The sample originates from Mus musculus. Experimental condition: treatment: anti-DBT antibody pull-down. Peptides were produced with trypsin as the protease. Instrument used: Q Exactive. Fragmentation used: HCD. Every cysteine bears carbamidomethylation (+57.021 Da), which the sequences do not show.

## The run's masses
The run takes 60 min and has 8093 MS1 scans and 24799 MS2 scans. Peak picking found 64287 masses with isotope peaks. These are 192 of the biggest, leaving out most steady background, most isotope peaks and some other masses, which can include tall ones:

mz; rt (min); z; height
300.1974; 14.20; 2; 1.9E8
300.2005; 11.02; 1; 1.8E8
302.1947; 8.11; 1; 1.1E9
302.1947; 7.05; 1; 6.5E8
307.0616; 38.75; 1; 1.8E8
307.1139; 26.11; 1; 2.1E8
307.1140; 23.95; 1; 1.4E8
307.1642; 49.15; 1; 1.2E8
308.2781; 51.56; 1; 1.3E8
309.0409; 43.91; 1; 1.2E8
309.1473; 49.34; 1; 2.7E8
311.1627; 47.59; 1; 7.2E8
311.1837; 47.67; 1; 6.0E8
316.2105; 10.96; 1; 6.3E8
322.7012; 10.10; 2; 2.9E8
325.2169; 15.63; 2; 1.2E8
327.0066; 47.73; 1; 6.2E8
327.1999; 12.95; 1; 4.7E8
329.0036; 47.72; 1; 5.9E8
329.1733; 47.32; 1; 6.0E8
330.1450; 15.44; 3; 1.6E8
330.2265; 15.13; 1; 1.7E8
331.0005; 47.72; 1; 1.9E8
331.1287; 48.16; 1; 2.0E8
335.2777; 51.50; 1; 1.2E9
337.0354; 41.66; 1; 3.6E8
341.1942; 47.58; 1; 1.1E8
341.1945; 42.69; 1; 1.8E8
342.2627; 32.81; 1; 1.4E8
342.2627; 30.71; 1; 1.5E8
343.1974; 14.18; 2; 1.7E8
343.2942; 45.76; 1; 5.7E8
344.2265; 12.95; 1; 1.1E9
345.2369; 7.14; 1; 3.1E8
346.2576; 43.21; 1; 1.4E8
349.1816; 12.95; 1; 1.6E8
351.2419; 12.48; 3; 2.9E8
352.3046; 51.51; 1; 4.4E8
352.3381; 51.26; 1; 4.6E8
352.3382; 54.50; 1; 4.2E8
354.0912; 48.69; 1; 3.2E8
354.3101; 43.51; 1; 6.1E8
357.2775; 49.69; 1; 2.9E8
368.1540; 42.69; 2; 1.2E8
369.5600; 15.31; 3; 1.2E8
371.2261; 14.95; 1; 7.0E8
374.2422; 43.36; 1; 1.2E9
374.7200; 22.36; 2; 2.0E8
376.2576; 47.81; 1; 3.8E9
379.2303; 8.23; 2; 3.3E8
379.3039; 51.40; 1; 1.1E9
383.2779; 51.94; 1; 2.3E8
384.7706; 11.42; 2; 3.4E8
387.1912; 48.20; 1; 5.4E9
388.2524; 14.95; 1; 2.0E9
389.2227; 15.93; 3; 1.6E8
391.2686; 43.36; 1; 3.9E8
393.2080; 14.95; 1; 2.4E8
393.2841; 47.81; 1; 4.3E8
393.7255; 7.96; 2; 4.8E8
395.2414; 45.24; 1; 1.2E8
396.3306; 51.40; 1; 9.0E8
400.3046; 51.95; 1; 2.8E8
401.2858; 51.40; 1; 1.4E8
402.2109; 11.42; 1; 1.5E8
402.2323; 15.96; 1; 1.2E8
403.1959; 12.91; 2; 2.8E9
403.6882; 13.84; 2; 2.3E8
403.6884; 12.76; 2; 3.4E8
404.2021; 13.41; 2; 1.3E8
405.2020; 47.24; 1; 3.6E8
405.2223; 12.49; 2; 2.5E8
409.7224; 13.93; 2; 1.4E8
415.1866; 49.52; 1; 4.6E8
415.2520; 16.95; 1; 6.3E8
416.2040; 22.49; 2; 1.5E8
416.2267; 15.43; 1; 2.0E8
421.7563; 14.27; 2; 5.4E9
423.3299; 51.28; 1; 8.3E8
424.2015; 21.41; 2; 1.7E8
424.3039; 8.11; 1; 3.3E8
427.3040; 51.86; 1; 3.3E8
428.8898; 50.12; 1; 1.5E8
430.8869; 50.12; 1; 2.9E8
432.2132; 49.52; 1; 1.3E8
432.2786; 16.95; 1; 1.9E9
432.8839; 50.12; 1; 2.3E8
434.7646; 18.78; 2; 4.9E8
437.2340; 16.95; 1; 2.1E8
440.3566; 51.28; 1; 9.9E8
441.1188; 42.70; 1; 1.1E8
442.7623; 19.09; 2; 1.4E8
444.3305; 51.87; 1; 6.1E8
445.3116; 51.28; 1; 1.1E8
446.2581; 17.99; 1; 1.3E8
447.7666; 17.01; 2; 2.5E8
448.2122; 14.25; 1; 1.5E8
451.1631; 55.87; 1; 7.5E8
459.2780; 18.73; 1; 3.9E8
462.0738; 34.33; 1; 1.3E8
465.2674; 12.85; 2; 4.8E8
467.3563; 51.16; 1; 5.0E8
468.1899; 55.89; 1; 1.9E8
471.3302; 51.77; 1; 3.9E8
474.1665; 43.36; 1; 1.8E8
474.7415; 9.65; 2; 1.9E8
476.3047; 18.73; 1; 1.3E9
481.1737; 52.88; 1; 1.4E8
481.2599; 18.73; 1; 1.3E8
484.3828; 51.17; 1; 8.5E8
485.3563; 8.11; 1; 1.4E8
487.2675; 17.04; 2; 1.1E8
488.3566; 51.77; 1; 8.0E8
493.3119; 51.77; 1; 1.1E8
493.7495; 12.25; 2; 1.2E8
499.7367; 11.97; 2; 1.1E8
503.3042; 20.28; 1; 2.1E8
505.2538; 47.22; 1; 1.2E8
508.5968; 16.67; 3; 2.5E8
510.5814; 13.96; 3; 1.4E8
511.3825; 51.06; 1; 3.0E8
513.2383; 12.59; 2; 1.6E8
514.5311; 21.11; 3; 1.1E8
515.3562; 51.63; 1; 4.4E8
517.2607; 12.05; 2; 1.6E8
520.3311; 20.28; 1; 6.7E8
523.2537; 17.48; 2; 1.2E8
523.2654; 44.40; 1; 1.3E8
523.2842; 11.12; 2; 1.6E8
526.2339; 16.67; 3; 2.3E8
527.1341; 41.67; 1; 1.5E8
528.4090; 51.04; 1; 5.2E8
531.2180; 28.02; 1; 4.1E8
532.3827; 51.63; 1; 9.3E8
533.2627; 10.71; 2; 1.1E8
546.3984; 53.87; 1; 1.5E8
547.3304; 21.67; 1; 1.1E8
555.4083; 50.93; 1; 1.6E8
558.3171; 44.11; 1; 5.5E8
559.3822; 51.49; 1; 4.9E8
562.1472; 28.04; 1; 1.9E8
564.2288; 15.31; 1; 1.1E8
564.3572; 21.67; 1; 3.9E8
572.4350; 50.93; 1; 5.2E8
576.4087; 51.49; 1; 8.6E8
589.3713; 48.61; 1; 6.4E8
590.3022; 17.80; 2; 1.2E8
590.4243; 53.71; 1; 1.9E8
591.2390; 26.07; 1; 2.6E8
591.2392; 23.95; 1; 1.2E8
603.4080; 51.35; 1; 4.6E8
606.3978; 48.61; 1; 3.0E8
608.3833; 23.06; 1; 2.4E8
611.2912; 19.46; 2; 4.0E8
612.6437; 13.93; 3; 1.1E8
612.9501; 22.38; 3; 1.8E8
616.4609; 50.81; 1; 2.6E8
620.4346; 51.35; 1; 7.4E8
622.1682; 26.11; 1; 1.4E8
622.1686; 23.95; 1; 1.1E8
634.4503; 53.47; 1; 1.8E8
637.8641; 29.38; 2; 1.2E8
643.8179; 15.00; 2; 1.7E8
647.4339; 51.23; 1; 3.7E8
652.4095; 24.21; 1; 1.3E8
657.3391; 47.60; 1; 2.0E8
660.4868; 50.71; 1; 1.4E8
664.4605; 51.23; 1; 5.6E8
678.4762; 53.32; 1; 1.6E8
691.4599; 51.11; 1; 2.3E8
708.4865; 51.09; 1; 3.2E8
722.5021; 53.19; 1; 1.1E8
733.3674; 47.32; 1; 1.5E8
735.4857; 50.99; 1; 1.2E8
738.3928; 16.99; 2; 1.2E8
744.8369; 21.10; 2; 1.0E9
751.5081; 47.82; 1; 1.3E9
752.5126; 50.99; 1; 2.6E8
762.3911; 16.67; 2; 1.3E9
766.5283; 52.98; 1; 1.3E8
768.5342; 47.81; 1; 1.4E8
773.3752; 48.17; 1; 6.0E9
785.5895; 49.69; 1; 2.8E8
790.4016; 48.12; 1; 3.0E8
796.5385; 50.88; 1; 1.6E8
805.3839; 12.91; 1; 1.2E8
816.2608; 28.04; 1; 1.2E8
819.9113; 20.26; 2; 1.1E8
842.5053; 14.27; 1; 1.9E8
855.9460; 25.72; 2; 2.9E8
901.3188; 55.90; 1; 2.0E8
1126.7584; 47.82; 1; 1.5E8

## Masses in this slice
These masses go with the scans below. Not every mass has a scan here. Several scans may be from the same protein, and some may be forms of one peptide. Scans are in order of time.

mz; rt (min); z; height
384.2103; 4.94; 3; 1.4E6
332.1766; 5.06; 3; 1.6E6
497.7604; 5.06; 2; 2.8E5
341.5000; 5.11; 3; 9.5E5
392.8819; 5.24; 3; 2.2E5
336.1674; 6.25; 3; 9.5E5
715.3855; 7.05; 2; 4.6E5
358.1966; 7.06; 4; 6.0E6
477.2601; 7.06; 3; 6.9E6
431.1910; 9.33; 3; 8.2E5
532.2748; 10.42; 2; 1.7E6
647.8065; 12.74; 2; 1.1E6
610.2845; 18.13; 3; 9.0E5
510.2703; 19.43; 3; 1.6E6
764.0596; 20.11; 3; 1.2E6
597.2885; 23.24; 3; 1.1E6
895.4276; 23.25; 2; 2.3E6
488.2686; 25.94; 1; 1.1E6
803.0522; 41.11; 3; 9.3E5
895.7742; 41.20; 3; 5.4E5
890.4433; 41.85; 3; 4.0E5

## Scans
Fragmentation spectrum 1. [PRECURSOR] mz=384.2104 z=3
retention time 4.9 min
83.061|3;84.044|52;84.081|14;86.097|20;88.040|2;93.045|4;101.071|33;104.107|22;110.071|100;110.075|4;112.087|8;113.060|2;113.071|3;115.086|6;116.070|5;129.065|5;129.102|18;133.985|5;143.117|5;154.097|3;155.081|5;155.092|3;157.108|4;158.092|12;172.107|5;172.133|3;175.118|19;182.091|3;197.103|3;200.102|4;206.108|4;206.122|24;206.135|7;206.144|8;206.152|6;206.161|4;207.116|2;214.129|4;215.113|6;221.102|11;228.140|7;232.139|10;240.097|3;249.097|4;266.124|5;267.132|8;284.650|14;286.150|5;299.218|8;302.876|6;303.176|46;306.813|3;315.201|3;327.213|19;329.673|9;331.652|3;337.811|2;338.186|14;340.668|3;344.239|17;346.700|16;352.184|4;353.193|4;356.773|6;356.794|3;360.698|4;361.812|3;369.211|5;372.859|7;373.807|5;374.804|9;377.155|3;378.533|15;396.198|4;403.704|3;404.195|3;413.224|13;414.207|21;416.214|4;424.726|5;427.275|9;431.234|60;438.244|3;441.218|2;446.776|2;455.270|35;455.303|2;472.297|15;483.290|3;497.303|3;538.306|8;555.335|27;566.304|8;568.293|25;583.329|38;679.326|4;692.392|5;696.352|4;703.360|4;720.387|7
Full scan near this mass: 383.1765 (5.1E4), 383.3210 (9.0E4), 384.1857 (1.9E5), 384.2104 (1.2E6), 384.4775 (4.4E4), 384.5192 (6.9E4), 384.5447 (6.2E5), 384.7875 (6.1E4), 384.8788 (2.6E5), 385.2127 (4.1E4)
Rank 1: RGLQQHQAGR (prob. 99%)
From: Mitochondrial inner membrane protein Mpv17 (Mpv17, P19258)
Peak annotations: 175.12 y_1, 232.14 y_2, 303.18 y_3, 431.23 y_4, 568.29 y_5, 284.65 y_5^2+, 696.35 y_6, 214.13 b_2, 327.21 b_3, 455.27 b_4, 228.14 b_4^2+, 583.33 b_5, 720.39 b_6, 360.70 b_6^2+, 424.73 b_7^2+, 157.11 y_1-H2O, 158.09 y_1-NH3, 215.11 y_2-NH3, 286.15 y_3-NH3, 413.22 y_4-H2O, 414.21 y_4-NH3, 679.33 y_6-NH3, 404.20 y_7-NH3^2+, 197.10 b_2-NH3, 438.24 b_4-NH3, 566.30 b_5-NH3, 703.36 b_6-NH3, 352.18 b_6-NH3^2+, 416.21 b_7-NH3^2+, 299.22 a_3, 427.28 a_4, 555.34 a_5, 692.39 a_6, 378.53 p-NH3^3+, 129.07 AG internal, 172.11 QA-CO internal, 200.10 QA internal, 266.12 QH internal, 84.04 imm. Q-NH3, 86.10 imm. L/I, 101.07 imm. Q, 110.07 imm. H, 112.09 imm. R-NH3

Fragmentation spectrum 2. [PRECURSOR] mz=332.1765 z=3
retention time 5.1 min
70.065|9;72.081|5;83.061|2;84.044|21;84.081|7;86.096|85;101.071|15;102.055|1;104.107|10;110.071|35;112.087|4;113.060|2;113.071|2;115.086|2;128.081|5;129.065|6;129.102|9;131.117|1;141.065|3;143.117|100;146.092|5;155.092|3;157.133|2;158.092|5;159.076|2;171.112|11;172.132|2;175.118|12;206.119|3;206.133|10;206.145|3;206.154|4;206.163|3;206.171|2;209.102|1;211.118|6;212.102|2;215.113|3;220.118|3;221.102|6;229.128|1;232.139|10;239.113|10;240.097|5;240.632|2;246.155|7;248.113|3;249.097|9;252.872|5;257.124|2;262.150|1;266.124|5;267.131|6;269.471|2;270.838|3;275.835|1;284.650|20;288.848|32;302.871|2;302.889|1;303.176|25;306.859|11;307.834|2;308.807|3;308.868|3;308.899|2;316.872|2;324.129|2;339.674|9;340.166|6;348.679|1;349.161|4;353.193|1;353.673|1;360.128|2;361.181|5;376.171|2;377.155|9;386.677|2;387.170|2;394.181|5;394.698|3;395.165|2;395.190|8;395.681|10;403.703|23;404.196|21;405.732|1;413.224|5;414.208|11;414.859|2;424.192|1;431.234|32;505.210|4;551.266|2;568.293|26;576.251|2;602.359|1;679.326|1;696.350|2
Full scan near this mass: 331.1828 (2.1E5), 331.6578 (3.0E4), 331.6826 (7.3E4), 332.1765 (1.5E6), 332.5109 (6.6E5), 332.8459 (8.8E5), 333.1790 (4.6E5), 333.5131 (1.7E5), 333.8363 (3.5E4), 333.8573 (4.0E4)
Compared with scan 1, the neutral mass is about 156.10 Da lighter. Shared peaks include scan 1's y_1, y_2, y_3, y_4, y_5, y_5^2+ and y_6. Shifted by that mass: scan 1's b_3 to 171.11 (b_2 here).
Rank 1: GLQQHQAGR (prob. 99%)
From: Mitochondrial inner membrane protein Mpv17 (Mpv17, P19258)
Peak annotations: 175.12 y_1, 232.14 y_2, 303.18 y_3, 431.23 y_4, 568.29 y_5, 284.65 y_5^2+, 696.35 y_6, 348.68 y_6^2+, 171.11 b_2, 158.09 y_1-NH3, 215.11 y_2-NH3, 413.22 y_4-H2O, 414.21 y_4-NH3, 551.27 y_5-NH3, 679.33 y_6-NH3, 340.17 y_6-NH3^2+, 404.20 y_7-NH3^2+, 143.12 a_2, 129.07 AG internal, 229.13 QQ-CO internal, 257.12 QQ internal, 266.12 QH internal, 394.18 QQH internal, 84.04 imm. Q-NH3, 86.10 imm. L/I, 101.07 imm. Q, 110.07 imm. H, 112.09 imm. R-NH3

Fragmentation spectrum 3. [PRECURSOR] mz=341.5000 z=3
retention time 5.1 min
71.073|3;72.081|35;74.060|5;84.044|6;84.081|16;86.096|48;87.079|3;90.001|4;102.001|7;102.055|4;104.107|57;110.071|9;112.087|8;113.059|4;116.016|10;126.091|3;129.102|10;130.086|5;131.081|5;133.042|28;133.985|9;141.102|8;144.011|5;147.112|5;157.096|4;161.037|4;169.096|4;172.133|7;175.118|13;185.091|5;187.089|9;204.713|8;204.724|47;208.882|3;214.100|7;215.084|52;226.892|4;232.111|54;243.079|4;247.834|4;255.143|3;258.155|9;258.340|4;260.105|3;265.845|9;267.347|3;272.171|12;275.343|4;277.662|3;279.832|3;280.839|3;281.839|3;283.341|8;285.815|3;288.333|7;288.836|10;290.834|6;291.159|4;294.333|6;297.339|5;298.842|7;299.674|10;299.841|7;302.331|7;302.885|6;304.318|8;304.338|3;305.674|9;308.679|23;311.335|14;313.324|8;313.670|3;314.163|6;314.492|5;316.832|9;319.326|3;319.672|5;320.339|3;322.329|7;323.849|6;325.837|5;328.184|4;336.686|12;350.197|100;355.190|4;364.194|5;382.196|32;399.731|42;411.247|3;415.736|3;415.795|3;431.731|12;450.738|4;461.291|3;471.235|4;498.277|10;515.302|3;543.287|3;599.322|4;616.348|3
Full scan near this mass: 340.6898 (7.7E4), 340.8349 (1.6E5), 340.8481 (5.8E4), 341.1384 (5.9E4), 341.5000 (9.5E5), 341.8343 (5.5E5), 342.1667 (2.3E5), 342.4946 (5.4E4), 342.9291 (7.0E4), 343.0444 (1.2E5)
Rank 1: CVM[+15.9949]TSRPR (prob. 99%)
From: Small ribosomal subunit protein uS14m (Mrps14, Q9CR88)
Peak annotations: 175.12 y_1, 272.17 y_2, 515.30 y_4, 258.16 y_4^2+, 616.35 y_5, 308.68 y_5^2+, 382.20 y_6^2+, 431.73 y_7^2+, 260.11 b_2, 255.14 y_2-NH3, 411.25 y_3-NH3, 498.28 y_4-NH3, 599.32 y_5-NH3, 299.67 y_5-H2O^2+, 350.20 y_6-CH4SO^2+, 399.73 y_7-CH4SO^2+, 133.04 a_1, 232.11 a_2, 72.08 imm. V, 74.06 imm. T, 112.09 imm. R-NH3

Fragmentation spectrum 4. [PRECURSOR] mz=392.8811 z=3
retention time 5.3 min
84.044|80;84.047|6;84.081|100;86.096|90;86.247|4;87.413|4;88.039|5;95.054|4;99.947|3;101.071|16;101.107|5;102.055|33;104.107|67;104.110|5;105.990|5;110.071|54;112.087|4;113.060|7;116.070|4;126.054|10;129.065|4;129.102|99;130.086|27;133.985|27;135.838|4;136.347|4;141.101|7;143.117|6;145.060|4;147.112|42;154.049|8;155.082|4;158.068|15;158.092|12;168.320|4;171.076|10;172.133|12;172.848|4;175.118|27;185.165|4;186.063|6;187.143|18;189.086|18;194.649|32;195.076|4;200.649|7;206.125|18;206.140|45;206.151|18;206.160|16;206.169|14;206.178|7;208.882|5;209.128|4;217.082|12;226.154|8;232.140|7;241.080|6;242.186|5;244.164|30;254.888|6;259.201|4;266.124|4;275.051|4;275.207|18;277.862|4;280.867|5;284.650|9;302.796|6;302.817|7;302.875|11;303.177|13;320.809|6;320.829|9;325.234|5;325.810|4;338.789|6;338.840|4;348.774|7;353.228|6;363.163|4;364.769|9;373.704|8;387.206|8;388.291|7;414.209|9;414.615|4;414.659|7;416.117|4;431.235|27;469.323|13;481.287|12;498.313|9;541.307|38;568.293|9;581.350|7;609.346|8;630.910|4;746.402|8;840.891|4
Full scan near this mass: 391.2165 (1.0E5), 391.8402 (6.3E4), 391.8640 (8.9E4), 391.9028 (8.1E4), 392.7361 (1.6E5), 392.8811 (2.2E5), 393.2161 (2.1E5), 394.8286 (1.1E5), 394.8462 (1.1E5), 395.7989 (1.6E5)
Rank 1: [+26.0157]-RGLQQHQAGR (prob. 30%); or anything else (prob. 70%)
From: Mitochondrial inner membrane protein Mpv17 (Mpv17, P19258), if the peptide is right
Peak annotations: 175.12 y_1, 232.14 y_2, 303.18 y_3, 431.24 y_4, 568.29 y_5, 284.65 y_5^2+, 353.23 b_3, 481.29 b_4, 609.35 b_5, 746.40 b_6, 373.70 b_6^2+, 158.09 y_1-NH3, 414.21 y_4-NH3, 325.23 a_3, 581.35 a_5, 387.21 p-NH3^3+, 84.04 imm. Q-NH3, 86.10 imm. L/I, 101.07 imm. Q, 110.07 imm. H, 112.09 imm. R-NH3

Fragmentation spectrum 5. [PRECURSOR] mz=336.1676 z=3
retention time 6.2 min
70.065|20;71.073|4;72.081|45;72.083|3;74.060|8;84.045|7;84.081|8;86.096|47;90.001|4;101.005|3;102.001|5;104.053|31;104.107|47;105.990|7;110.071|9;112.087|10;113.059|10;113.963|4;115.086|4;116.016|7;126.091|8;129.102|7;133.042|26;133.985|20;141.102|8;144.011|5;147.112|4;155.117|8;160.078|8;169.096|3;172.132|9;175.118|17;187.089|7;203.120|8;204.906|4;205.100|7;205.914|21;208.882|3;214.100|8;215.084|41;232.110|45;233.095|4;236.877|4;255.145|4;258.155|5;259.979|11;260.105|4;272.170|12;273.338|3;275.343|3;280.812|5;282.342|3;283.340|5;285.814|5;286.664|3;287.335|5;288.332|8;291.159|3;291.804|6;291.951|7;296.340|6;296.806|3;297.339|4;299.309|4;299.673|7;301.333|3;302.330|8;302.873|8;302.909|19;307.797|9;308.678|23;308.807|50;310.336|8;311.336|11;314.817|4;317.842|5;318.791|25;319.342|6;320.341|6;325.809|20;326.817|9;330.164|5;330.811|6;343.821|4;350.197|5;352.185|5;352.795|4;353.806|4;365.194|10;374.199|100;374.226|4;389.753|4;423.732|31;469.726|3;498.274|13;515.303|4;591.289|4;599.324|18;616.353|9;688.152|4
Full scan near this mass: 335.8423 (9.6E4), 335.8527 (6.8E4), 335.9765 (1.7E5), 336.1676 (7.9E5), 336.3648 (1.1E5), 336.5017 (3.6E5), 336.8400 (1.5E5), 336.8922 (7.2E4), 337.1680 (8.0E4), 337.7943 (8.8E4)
Compared with scan 3, this peptide measures about 16.00 Da lighter. Recurring here: that scan's b_2, y_1, y_2, y_4, y_4^2+, y_5 and y_5^2+. Shifted by that mass, divided by the ion's charge: scan 3's y_6^2+ to 374.20, y_7^2+ to 423.73.
Rank 1: CVMTSRPR (prob. 99%)
From: Small ribosomal subunit protein uS14m (Mrps14, Q9CR88)
Peak annotations: 175.12 y_1, 272.17 y_2, 515.30 y_4, 258.16 y_4^2+, 616.35 y_5, 308.68 y_5^2+, 374.20 y_6^2+, 423.73 y_7^2+, 260.11 b_2, 255.15 y_2-NH3, 498.27 y_4-NH3, 599.32 y_5-NH3, 299.67 y_5-H2O^2+, 365.19 y_6-H2O^2+, 133.04 a_1, 232.11 a_2, 330.16 p-H2O^3+, 70.07 imm. P, 72.08 imm. V, 74.06 imm. T, 104.05 imm. M, 112.09 imm. R-NH3

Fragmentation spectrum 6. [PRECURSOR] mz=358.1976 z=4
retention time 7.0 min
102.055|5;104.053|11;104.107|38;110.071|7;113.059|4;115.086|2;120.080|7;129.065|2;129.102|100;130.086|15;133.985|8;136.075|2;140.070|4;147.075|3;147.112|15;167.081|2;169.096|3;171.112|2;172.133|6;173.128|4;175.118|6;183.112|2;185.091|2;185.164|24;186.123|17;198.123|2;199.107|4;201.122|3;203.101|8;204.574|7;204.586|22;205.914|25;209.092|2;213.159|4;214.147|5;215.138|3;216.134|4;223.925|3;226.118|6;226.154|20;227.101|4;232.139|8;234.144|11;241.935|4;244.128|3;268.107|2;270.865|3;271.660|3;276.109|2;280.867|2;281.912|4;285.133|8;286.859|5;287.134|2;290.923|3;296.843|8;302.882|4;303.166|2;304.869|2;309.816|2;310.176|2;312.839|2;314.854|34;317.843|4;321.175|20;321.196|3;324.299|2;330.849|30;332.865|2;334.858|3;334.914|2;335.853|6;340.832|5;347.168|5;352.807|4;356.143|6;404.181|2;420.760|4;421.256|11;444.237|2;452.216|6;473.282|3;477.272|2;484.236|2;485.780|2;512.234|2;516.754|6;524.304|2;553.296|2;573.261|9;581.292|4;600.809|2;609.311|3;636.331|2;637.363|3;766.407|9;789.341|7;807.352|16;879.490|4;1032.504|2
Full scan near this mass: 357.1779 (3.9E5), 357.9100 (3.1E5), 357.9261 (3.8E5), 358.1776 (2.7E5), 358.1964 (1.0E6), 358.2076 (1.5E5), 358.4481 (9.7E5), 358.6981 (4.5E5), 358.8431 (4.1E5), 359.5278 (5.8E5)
Rank 1: VLGKPKPEEMSSK (prob. 99%)
From: Myosin light chain 4 (Myl4, P09541)
Peak annotations: 147.11 y_1, 234.14 y_2, 321.18 y_3, 452.22 y_4, 807.35 y_7, 404.18 y_7^2+, 1032.50 y_9, 516.75 y_9^2+, 609.31 y_11^2+, 444.24 y_12^3+, 213.16 b_2, 129.10 y_1-H2O, 130.09 y_1-NH3, 216.13 y_2-H2O, 303.17 y_3-H2O, 789.34 y_7-H2O, 185.16 a_2, 356.14 PEE internal, 484.24 KPEE internal, 581.29 PKPEE internal, 102.06 imm. E, 104.05 imm. M

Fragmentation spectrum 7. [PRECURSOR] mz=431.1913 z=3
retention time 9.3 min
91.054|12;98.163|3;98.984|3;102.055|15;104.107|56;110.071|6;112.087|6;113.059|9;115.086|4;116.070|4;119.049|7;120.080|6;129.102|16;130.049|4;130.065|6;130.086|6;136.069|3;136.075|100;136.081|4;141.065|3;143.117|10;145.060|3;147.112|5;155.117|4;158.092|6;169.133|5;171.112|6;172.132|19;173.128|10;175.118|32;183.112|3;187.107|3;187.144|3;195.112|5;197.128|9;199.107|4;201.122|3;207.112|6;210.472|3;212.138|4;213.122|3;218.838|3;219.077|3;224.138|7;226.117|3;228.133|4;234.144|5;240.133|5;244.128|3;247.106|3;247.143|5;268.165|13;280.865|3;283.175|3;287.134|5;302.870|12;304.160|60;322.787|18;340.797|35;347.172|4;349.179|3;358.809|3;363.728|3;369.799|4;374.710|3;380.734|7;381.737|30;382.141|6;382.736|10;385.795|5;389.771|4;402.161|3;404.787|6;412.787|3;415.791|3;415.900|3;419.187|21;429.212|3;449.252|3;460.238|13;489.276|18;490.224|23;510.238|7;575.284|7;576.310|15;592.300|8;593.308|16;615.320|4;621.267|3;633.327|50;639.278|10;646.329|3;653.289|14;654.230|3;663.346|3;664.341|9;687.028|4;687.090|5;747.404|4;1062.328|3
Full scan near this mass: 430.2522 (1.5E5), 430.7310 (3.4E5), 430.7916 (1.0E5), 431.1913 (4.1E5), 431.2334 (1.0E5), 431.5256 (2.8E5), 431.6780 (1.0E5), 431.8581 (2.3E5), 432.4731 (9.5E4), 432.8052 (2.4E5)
Rank 1: KM[+15.9949]AYEYADER (prob. 99%)
From: Small ribosomal subunit protein uS14m (Mrps14, Q9CR88)
Peak annotations: 175.12 y_1, 304.16 y_2, 419.19 y_3, 490.22 y_4, 653.29 y_5, 347.17 b_3, 510.24 b_4, 639.28 b_5, 158.09 y_1-NH3, 287.13 y_2-NH3, 402.16 y_3-NH3, 212.14 b_2-CH4SO, 283.18 b_3-CH4SO, 247.11 b_4-NH3^2+, 575.28 b_5-CH4SO, 621.27 b_5-H2O, 382.14 M[+15.9949]AY internal, 102.06 imm. E, 112.09 imm. R-NH3, 136.08 imm. Y

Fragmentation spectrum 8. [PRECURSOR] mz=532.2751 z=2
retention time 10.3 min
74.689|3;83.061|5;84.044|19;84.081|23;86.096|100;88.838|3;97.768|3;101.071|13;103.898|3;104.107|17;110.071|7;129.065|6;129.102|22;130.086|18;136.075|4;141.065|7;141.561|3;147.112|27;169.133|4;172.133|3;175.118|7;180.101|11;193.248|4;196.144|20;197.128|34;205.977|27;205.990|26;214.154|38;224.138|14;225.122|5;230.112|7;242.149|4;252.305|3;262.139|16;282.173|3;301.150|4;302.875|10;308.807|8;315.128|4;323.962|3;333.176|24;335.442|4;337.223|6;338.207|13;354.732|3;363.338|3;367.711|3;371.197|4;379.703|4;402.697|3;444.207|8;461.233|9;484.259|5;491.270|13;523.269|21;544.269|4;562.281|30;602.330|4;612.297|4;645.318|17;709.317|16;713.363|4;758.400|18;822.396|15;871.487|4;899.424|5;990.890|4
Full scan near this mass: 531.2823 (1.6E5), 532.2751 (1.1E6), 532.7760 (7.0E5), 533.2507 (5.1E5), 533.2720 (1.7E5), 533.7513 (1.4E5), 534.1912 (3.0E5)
Rank 1: QLLM[+15.9949]TQADK (prob. 99%)
From: Myosin regulatory light chain 2, atrial isoform (Myl7, Q9QVP4)
Peak annotations: 147.11 y_1, 262.14 y_2, 333.18 y_3, 461.23 y_4, 562.28 y_5, 709.32 y_6, 822.40 y_7, 242.15 b_2, 129.10 y_1-H2O, 130.09 y_1-NH3, 444.21 y_4-NH3, 544.27 y_5-H2O, 645.32 y_6-CH4SO, 758.40 y_7-CH4SO, 402.70 y_7-H2O^2+, 871.49 y_8-CH4SO, 224.14 b_2-H2O, 225.12 b_2-NH3, 337.22 b_3-H2O, 338.21 b_3-NH3, 484.26 b_4-H2O, 713.36 b_6-H2O, 899.42 b_8-H2O, 101.07 a_1, 214.15 a_2, 523.27 p-H2O^2+, 230.11 TQ internal, 301.15 TQA internal, 315.13 QAD internal, 84.04 imm. Q-NH3, 84.08 imm. K-NH3, 86.10 imm. L/I

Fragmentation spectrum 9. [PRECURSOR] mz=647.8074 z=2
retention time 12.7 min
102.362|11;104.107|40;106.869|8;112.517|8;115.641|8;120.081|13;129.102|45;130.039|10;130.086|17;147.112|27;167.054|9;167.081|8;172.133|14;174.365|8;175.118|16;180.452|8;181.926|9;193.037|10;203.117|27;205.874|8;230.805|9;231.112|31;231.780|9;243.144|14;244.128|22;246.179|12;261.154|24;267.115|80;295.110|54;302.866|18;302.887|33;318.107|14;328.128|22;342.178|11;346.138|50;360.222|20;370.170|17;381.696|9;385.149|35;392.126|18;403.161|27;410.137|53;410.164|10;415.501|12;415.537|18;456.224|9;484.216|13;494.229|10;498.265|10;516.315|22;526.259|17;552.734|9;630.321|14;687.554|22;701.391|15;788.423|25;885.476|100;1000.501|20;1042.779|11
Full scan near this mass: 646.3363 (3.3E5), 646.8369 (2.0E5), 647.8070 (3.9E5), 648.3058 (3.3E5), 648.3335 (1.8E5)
Rank 1: M[+15.9949]FDPSGQGVVNK (prob. 99%)
From: Myosin regulatory light chain 2, atrial isoform (Myl7, Q9QVP4)
Peak annotations: 147.11 y_1, 261.15 y_2, 360.22 y_3, 516.32 y_5, 701.39 y_7, 788.42 y_8, 885.48 y_9, 1000.50 y_10, 295.11 b_2, 410.14 b_3, 129.10 y_1-H2O, 130.09 y_1-NH3, 243.14 y_2-H2O, 244.13 y_2-NH3, 231.11 b_2-CH4SO, 346.14 b_3-CH4SO, 392.13 b_3-H2O, 267.12 a_2, 342.18 GQGV internal, 370.17 PSGQ internal, 526.26 PSGQGV internal, 120.08 imm. F

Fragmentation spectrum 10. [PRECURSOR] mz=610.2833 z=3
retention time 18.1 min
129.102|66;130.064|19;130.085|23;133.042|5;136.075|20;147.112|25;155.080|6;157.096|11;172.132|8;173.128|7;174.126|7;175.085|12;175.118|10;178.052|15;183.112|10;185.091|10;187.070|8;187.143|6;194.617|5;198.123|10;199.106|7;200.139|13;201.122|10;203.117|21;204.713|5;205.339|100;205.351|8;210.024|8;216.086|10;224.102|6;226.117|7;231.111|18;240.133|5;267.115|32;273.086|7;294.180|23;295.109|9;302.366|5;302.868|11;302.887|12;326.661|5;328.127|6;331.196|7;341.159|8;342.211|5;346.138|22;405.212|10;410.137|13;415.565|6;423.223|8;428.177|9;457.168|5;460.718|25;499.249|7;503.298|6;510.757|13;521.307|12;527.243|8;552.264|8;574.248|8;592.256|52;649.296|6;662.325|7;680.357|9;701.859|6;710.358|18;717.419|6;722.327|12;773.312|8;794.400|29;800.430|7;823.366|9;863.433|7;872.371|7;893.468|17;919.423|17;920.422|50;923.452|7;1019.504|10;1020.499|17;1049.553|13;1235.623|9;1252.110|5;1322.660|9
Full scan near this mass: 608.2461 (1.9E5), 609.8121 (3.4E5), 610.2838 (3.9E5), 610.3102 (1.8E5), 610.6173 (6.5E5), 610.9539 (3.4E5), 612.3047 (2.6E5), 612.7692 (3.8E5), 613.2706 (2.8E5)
Compared with scan 9, this peptide measures about 534.23 Da heavier. Shared peaks include that scan's b_2, b_3 and y_1. Moved by the same mass: that scan's y_7 to 1235.62 (y_11 here), y_8 to 1322.66 (y_12 here).
Rank 1: M[+15.9949]FDPSGQ[+0.9840]GVVNKEEFK (prob. 95%)
From: Myosin regulatory light chain 2, atrial isoform (Myl7, Q9QVP4)
Peak annotations: 147.11 y_1, 294.18 y_2, 423.22 y_3, 552.26 y_4, 680.36 y_5, 794.40 y_6, 893.47 y_7, 1049.55 y_9, 1235.62 y_11, 1322.66 y_12, 710.36 y_13^2+, 295.11 b_2, 410.14 b_3, 129.10 y_1-H2O, 130.09 y_1-NH3, 405.21 y_3-H2O, 231.11 b_2-CH4SO, 346.14 b_3-CH4SO, 773.31 b_8-CH4SO, 872.37 b_9-CH4SO, 267.12 a_2, 342.21 VNK internal, 428.18 PSGQ[+0.9840]G internal, 527.24 PSGQ[+0.9840]GV internal

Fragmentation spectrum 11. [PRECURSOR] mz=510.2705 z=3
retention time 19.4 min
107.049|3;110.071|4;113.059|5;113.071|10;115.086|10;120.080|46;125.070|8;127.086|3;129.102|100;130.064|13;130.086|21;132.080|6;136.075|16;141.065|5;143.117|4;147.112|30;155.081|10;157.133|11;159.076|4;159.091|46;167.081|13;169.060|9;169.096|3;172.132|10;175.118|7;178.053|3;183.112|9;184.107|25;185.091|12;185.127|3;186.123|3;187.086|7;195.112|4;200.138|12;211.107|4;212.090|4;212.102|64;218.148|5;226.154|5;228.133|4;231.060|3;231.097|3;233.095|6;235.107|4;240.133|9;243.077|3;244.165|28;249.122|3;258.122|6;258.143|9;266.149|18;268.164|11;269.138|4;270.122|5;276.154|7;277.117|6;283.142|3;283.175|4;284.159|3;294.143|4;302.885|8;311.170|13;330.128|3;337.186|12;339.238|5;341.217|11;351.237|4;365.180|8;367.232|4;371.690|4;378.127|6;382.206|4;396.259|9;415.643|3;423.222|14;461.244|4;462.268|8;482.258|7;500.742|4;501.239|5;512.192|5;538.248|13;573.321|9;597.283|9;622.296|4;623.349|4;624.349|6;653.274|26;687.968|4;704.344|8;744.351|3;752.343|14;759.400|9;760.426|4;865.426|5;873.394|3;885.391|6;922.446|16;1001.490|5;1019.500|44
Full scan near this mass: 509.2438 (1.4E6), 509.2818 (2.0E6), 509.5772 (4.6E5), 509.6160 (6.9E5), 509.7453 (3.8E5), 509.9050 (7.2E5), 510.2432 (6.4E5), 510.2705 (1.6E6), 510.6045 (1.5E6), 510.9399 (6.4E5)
Rank 1: [+26.0157]-ANVAKPGLVDDFEK (prob. 90%)
From: ATP synthase peripheral stalk subunit d, mitochondrial (Atp5pd, Q9DCX2)
Peak annotations: 147.11 y_1, 276.15 y_2, 423.22 y_3, 538.25 y_4, 653.27 y_5, 752.34 y_6, 865.43 y_7, 922.45 y_8, 1019.50 y_9, 212.10 b_2, 311.17 b_3, 382.21 b_4, 129.10 y_1-H2O, 130.09 y_1-NH3, 258.14 y_2-H2O, 1001.49 y_9-H2O, 294.14 b_3-NH3, 365.18 b_4-NH3, 760.43 b_8-NH3, 184.11 a_2, 283.18 a_3, 268.16 PGL internal, 330.13 VDD internal, 367.23 PGLV internal, 378.13 DDF internal, 396.26 VAKP internal, 482.26 PGLVD internal, 597.28 PGLVDD internal, 120.08 imm. F

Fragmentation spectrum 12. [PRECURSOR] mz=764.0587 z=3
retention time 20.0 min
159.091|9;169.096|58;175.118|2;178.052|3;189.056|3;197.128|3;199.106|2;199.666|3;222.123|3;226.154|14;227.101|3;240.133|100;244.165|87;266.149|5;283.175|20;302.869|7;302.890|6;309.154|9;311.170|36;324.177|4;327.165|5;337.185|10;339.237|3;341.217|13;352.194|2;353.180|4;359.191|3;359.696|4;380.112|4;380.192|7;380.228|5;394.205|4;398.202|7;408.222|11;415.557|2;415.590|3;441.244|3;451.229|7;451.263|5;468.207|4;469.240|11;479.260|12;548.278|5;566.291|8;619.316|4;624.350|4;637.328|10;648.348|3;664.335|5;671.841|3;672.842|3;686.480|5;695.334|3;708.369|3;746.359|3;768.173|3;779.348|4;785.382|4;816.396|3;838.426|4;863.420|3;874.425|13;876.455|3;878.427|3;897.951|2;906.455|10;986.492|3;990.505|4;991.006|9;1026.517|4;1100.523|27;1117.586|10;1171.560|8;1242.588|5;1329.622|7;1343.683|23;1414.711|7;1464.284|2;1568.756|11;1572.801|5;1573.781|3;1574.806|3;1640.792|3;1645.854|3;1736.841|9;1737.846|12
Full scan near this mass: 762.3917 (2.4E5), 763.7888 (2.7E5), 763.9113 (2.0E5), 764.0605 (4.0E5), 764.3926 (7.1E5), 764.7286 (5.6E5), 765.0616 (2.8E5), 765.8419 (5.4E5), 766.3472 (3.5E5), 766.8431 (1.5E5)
Rank 1: PAAAPAPAASAAPEPLKDSAFDPK (prob. 99%)
From: Myosin light chain 4 (Myl4, P09541)
Peak annotations: 244.17 y_2, 359.19 y_3, 664.34 y_6, 779.35 y_7, 1117.59 y_10, 1343.68 y_12, 1414.71 y_13, 906.46 y_18^2+, 990.51 y_20^2+, 169.10 b_2, 240.13 b_3, 311.17 b_4, 408.22 b_5, 479.26 b_6, 876.46 b_11, 226.15 y_2-H2O, 897.95 y_18-NH3^2+, 222.12 b_3-H2O, 283.18 a_4, 380.23 a_5, 451.26 a_6, 199.11 PE-CO internal, 227.10 PE internal, 266.15 PAP internal, 327.17 PAAS internal, 337.19 APAP internal, 339.24 PLK internal, 398.20 PAASA internal, 469.24 PAASAA internal, 991.01 y_20^2+ isotope

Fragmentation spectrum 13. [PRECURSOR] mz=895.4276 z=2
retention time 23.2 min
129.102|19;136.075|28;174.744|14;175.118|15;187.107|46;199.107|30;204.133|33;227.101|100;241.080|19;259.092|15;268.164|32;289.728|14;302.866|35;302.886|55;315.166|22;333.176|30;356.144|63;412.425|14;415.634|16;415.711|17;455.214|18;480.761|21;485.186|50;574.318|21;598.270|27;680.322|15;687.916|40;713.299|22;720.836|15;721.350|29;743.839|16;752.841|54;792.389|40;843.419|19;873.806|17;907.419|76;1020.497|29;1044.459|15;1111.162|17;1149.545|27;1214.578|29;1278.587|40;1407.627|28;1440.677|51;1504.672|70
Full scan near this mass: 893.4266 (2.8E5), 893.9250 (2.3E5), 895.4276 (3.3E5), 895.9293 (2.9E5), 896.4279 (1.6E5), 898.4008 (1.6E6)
Rank 1: VSVPEEELDAM[+15.9949]LQEGK (prob. 99%)
From: Myosin regulatory light chain 2, atrial isoform (Myl7, Q9QVP4)
Peak annotations: 204.13 y_2, 333.18 y_3, 574.32 y_5, 721.35 y_6, 792.39 y_7, 907.42 y_8, 1020.50 y_9, 1149.55 y_10, 1278.59 y_11, 1407.63 y_12, 1504.67 y_13, 752.84 y_13^2+, 187.11 b_2, 129.10 y_1-H2O, 315.17 y_3-H2O, 843.42 y_8-CH4SO, 1214.58 y_11-CH4SO, 1440.68 y_13-CH4SO, 743.84 y_13-H2O^2+, 268.16 b_3-H2O, 199.11 PE-CO internal, 227.10 PE internal, 241.08 EE-H2O internal, 259.09 EE internal, 356.14 PEE internal, 455.21 VPEE internal, 485.19 PEEE internal, 598.27 PEEEL internal, 713.30 PEEELD internal

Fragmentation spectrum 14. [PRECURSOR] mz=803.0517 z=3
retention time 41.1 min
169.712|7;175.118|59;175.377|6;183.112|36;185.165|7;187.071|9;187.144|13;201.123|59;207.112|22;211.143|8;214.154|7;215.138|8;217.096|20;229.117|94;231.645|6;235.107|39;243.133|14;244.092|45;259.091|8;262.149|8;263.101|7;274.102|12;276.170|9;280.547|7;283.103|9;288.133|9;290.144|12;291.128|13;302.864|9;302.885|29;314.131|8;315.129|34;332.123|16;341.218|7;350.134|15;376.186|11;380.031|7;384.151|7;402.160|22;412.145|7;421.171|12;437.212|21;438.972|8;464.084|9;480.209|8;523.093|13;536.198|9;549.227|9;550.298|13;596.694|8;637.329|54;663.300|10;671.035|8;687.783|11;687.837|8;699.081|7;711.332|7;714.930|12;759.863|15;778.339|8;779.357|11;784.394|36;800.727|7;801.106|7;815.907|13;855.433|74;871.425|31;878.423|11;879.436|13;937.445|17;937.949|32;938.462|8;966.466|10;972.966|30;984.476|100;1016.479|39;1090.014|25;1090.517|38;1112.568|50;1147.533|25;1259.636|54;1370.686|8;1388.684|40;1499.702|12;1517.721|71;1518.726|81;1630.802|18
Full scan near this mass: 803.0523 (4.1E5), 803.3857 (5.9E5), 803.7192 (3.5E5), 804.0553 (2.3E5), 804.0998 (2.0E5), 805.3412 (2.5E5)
Rank 1: IDFSADQIEEFKEAFSLFDR (prob. 99%)
From: Myosin light chain 4 (Myl4, P09541)
Peak annotations: 175.12 y_1, 290.14 y_2, 437.21 y_3, 550.30 y_4, 637.33 y_5, 784.39 y_6, 855.43 y_7, 984.48 y_8, 1112.57 y_9, 1259.64 y_10, 1388.68 y_11, 1517.72 y_12, 1630.80 y_13, 815.91 y_13^2+, 937.45 y_15^2+, 972.97 y_16^2+, 1016.48 y_17^2+, 1090.01 y_18^2+, 1147.53 y_19^2+, 229.12 b_2, 376.19 b_3, 966.47 y_8-H2O, 1499.70 y_12-H2O, 871.43 y_14-NH3^2+, 201.12 a_2, 187.07 AD internal, 207.11 FS-CO internal, 215.14 IE-CO internal, 217.10 FS-H2O internal, 235.11 FS internal, 243.13 IE internal, 244.09 DQ internal, 259.09 EE internal, 263.10 DF internal, 274.10 SAD internal, 276.17 FK internal, 315.13 ADQ internal, 332.12 DFS-H2O internal, 350.13 DFS internal, 402.16 SADQ internal, 421.17 DFSA internal, 937.95 y_15^2+ isotope, 1090.52 y_18^2+ isotope, 1518.73 y_12 isotope

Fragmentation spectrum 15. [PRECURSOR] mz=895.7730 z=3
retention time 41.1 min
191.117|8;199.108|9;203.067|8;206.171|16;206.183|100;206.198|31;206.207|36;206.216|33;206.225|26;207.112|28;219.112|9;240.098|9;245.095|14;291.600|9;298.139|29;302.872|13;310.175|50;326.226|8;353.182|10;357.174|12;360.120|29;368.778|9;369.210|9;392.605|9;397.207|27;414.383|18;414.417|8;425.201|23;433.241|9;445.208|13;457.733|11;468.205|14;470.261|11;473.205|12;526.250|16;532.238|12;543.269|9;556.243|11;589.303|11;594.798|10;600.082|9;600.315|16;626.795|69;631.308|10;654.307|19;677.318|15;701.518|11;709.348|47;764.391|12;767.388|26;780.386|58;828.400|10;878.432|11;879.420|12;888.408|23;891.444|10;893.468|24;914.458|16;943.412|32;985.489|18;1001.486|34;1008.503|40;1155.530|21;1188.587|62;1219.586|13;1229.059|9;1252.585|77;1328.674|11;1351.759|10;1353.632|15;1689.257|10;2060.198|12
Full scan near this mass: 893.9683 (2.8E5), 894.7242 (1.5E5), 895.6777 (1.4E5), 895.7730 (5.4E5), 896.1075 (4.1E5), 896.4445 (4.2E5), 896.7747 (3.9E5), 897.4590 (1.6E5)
Rank 1: FSPAEVEQLFALTPM[+15.9949]DLAGNIDYK (prob. 99%)
From: Myosin regulatory light chain 2, atrial isoform (Myl7, Q9QVP4)
Peak annotations: 310.18 y_2, 425.20 y_3, 709.35 y_6, 780.39 y_7, 893.47 y_8, 1008.50 y_9, 1155.53 y_10, 1252.59 y_11, 626.80 y_11^2+, 1353.63 y_12, 677.32 y_12^2+, 532.24 b_5, 631.31 b_6, 888.41 b_8, 1001.49 b_9, 1219.59 b_11, 1188.59 y_11-CH4SO, 594.80 y_11-CH4SO^2+, 207.11 a_2, 298.14 PAE internal, 357.17 VEQ internal, 360.12 PM[+15.9949]D internal, 397.21 PAEV internal, 433.24 FALT internal, 470.26 VEQL internal, 473.21 PM[+15.9949]DL internal, 526.25 PAEVE internal, 654.31 PAEVEQ internal

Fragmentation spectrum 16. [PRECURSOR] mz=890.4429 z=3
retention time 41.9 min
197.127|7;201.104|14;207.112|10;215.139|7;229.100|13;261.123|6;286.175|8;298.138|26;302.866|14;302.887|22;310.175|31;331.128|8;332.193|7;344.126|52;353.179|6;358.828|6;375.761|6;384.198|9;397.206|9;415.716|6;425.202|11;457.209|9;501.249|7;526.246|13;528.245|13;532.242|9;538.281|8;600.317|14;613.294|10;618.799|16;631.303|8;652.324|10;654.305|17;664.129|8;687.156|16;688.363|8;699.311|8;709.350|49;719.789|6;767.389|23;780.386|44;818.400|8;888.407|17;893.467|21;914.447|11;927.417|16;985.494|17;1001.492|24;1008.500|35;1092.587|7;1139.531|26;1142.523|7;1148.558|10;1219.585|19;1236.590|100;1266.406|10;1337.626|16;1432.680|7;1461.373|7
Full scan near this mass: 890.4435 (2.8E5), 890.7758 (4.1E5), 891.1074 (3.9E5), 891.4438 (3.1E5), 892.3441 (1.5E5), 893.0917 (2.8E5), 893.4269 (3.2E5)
Compared with scan 15, the neutral mass is about 15.99 Da lighter. The peaks in common include scan 15's b_9, b_11, y_2, y_3, y_6, y_7, y_8 and y_9. Shifted by that mass, divided by the ion's charge: that scan's y_10 to 1139.53, y_11 to 1236.59, y_11^2+ to 618.80, y_12 to 1337.63.
Rank 1: FSPAEVEQLFALTPMDLAGNIDYK (prob. 99%)
From: Myosin regulatory light chain 2, atrial isoform (Myl7, Q9QVP4)
Peak annotations: 310.18 y_2, 425.20 y_3, 538.28 y_4, 652.32 y_5, 709.35 y_6, 780.39 y_7, 893.47 y_8, 1008.50 y_9, 1139.53 y_10, 1236.59 y_11, 618.80 y_11^2+, 1337.63 y_12, 532.24 b_5, 631.30 b_6, 888.41 b_8, 1001.49 b_9, 1148.56 b_10, 1219.59 b_11, 613.29 b_6-H2O, 207.11 a_2, 197.13 LT-H2O internal, 201.10 PM-CO internal, 215.14 LT internal, 229.10 PM internal, 286.18 ALT internal, 298.14 PAE internal, 332.19 LFA internal, 344.13 PMD internal, 397.21 PAEV internal, 457.21 PMDL internal, 526.25 PAEVE internal, 528.25 PMDLA internal, 654.31 PAEVEQ internal

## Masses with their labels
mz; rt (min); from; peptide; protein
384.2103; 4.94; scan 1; RGLQQHQAGR; Mpv17
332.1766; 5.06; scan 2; GLQQHQAGR; Mpv17
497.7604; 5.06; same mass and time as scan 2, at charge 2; GLQQHQAGR; Mpv17
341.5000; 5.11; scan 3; CVM[+15.9949]TSRPR; Mrps14
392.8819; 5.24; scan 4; [+26.0157]-RGLQQHQAGR (only a guess); Mpv17, if the peptide is right
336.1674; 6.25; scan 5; CVMTSRPR; Mrps14
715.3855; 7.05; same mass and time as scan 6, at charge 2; VLGKPKPEEMSSK; Myl4
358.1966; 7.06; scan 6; VLGKPKPEEMSSK; Myl4
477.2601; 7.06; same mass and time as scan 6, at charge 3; VLGKPKPEEMSSK; Myl4
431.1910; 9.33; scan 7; KM[+15.9949]AYEYADER; Mrps14
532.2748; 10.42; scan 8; QLLM[+15.9949]TQADK; Myl7
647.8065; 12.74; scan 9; M[+15.9949]FDPSGQGVVNK; Myl7
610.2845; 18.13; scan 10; M[+15.9949]FDPSGQ[+0.9840]GVVNKEEFK; Myl7
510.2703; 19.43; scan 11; [+26.0157]-ANVAKPGLVDDFEK; Atp5pd
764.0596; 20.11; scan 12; PAAAPAPAASAAPEPLKDSAFDPK; Myl4
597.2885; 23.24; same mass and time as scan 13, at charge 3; VSVPEEELDAM[+15.9949]LQEGK; Myl7
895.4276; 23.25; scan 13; VSVPEEELDAM[+15.9949]LQEGK; Myl7
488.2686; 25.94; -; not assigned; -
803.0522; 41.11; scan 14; IDFSADQIEEFKEAFSLFDR; Myl4
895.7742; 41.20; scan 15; FSPAEVEQLFALTPM[+15.9949]DLAGNIDYK; Myl7
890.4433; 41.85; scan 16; FSPAEVEQLFALTPMDLAGNIDYK; Myl7

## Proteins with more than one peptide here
- Scans 1 and 2: 2 peptides of Mitochondrial inner membrane protein Mpv17 (Mpv17, P19258). These scans cover residues 41-50 of its 176 residues. Scan 4 may belong here too.
- Scans 3, 5 and 7: 2 peptides of Small ribosomal subunit protein uS14m (Mrps14, Q9CR88). These scans cover residues 42-51 and 91-98 of its 128 residues.
- Scans 6, 12 and 14: 3 peptides of Myosin light chain 4 (Myl4, P09541). These scans cover residues 15-38, 42-61 and 93-105 of its 193 residues.
- Scans 8, 9, 10, 13, 15 and 16: 5 peptides of Myosin regulatory light chain 2, atrial isoform (Myl7, Q9QVP4). These scans cover residues 67-82 and 113-161 of its 175 residues.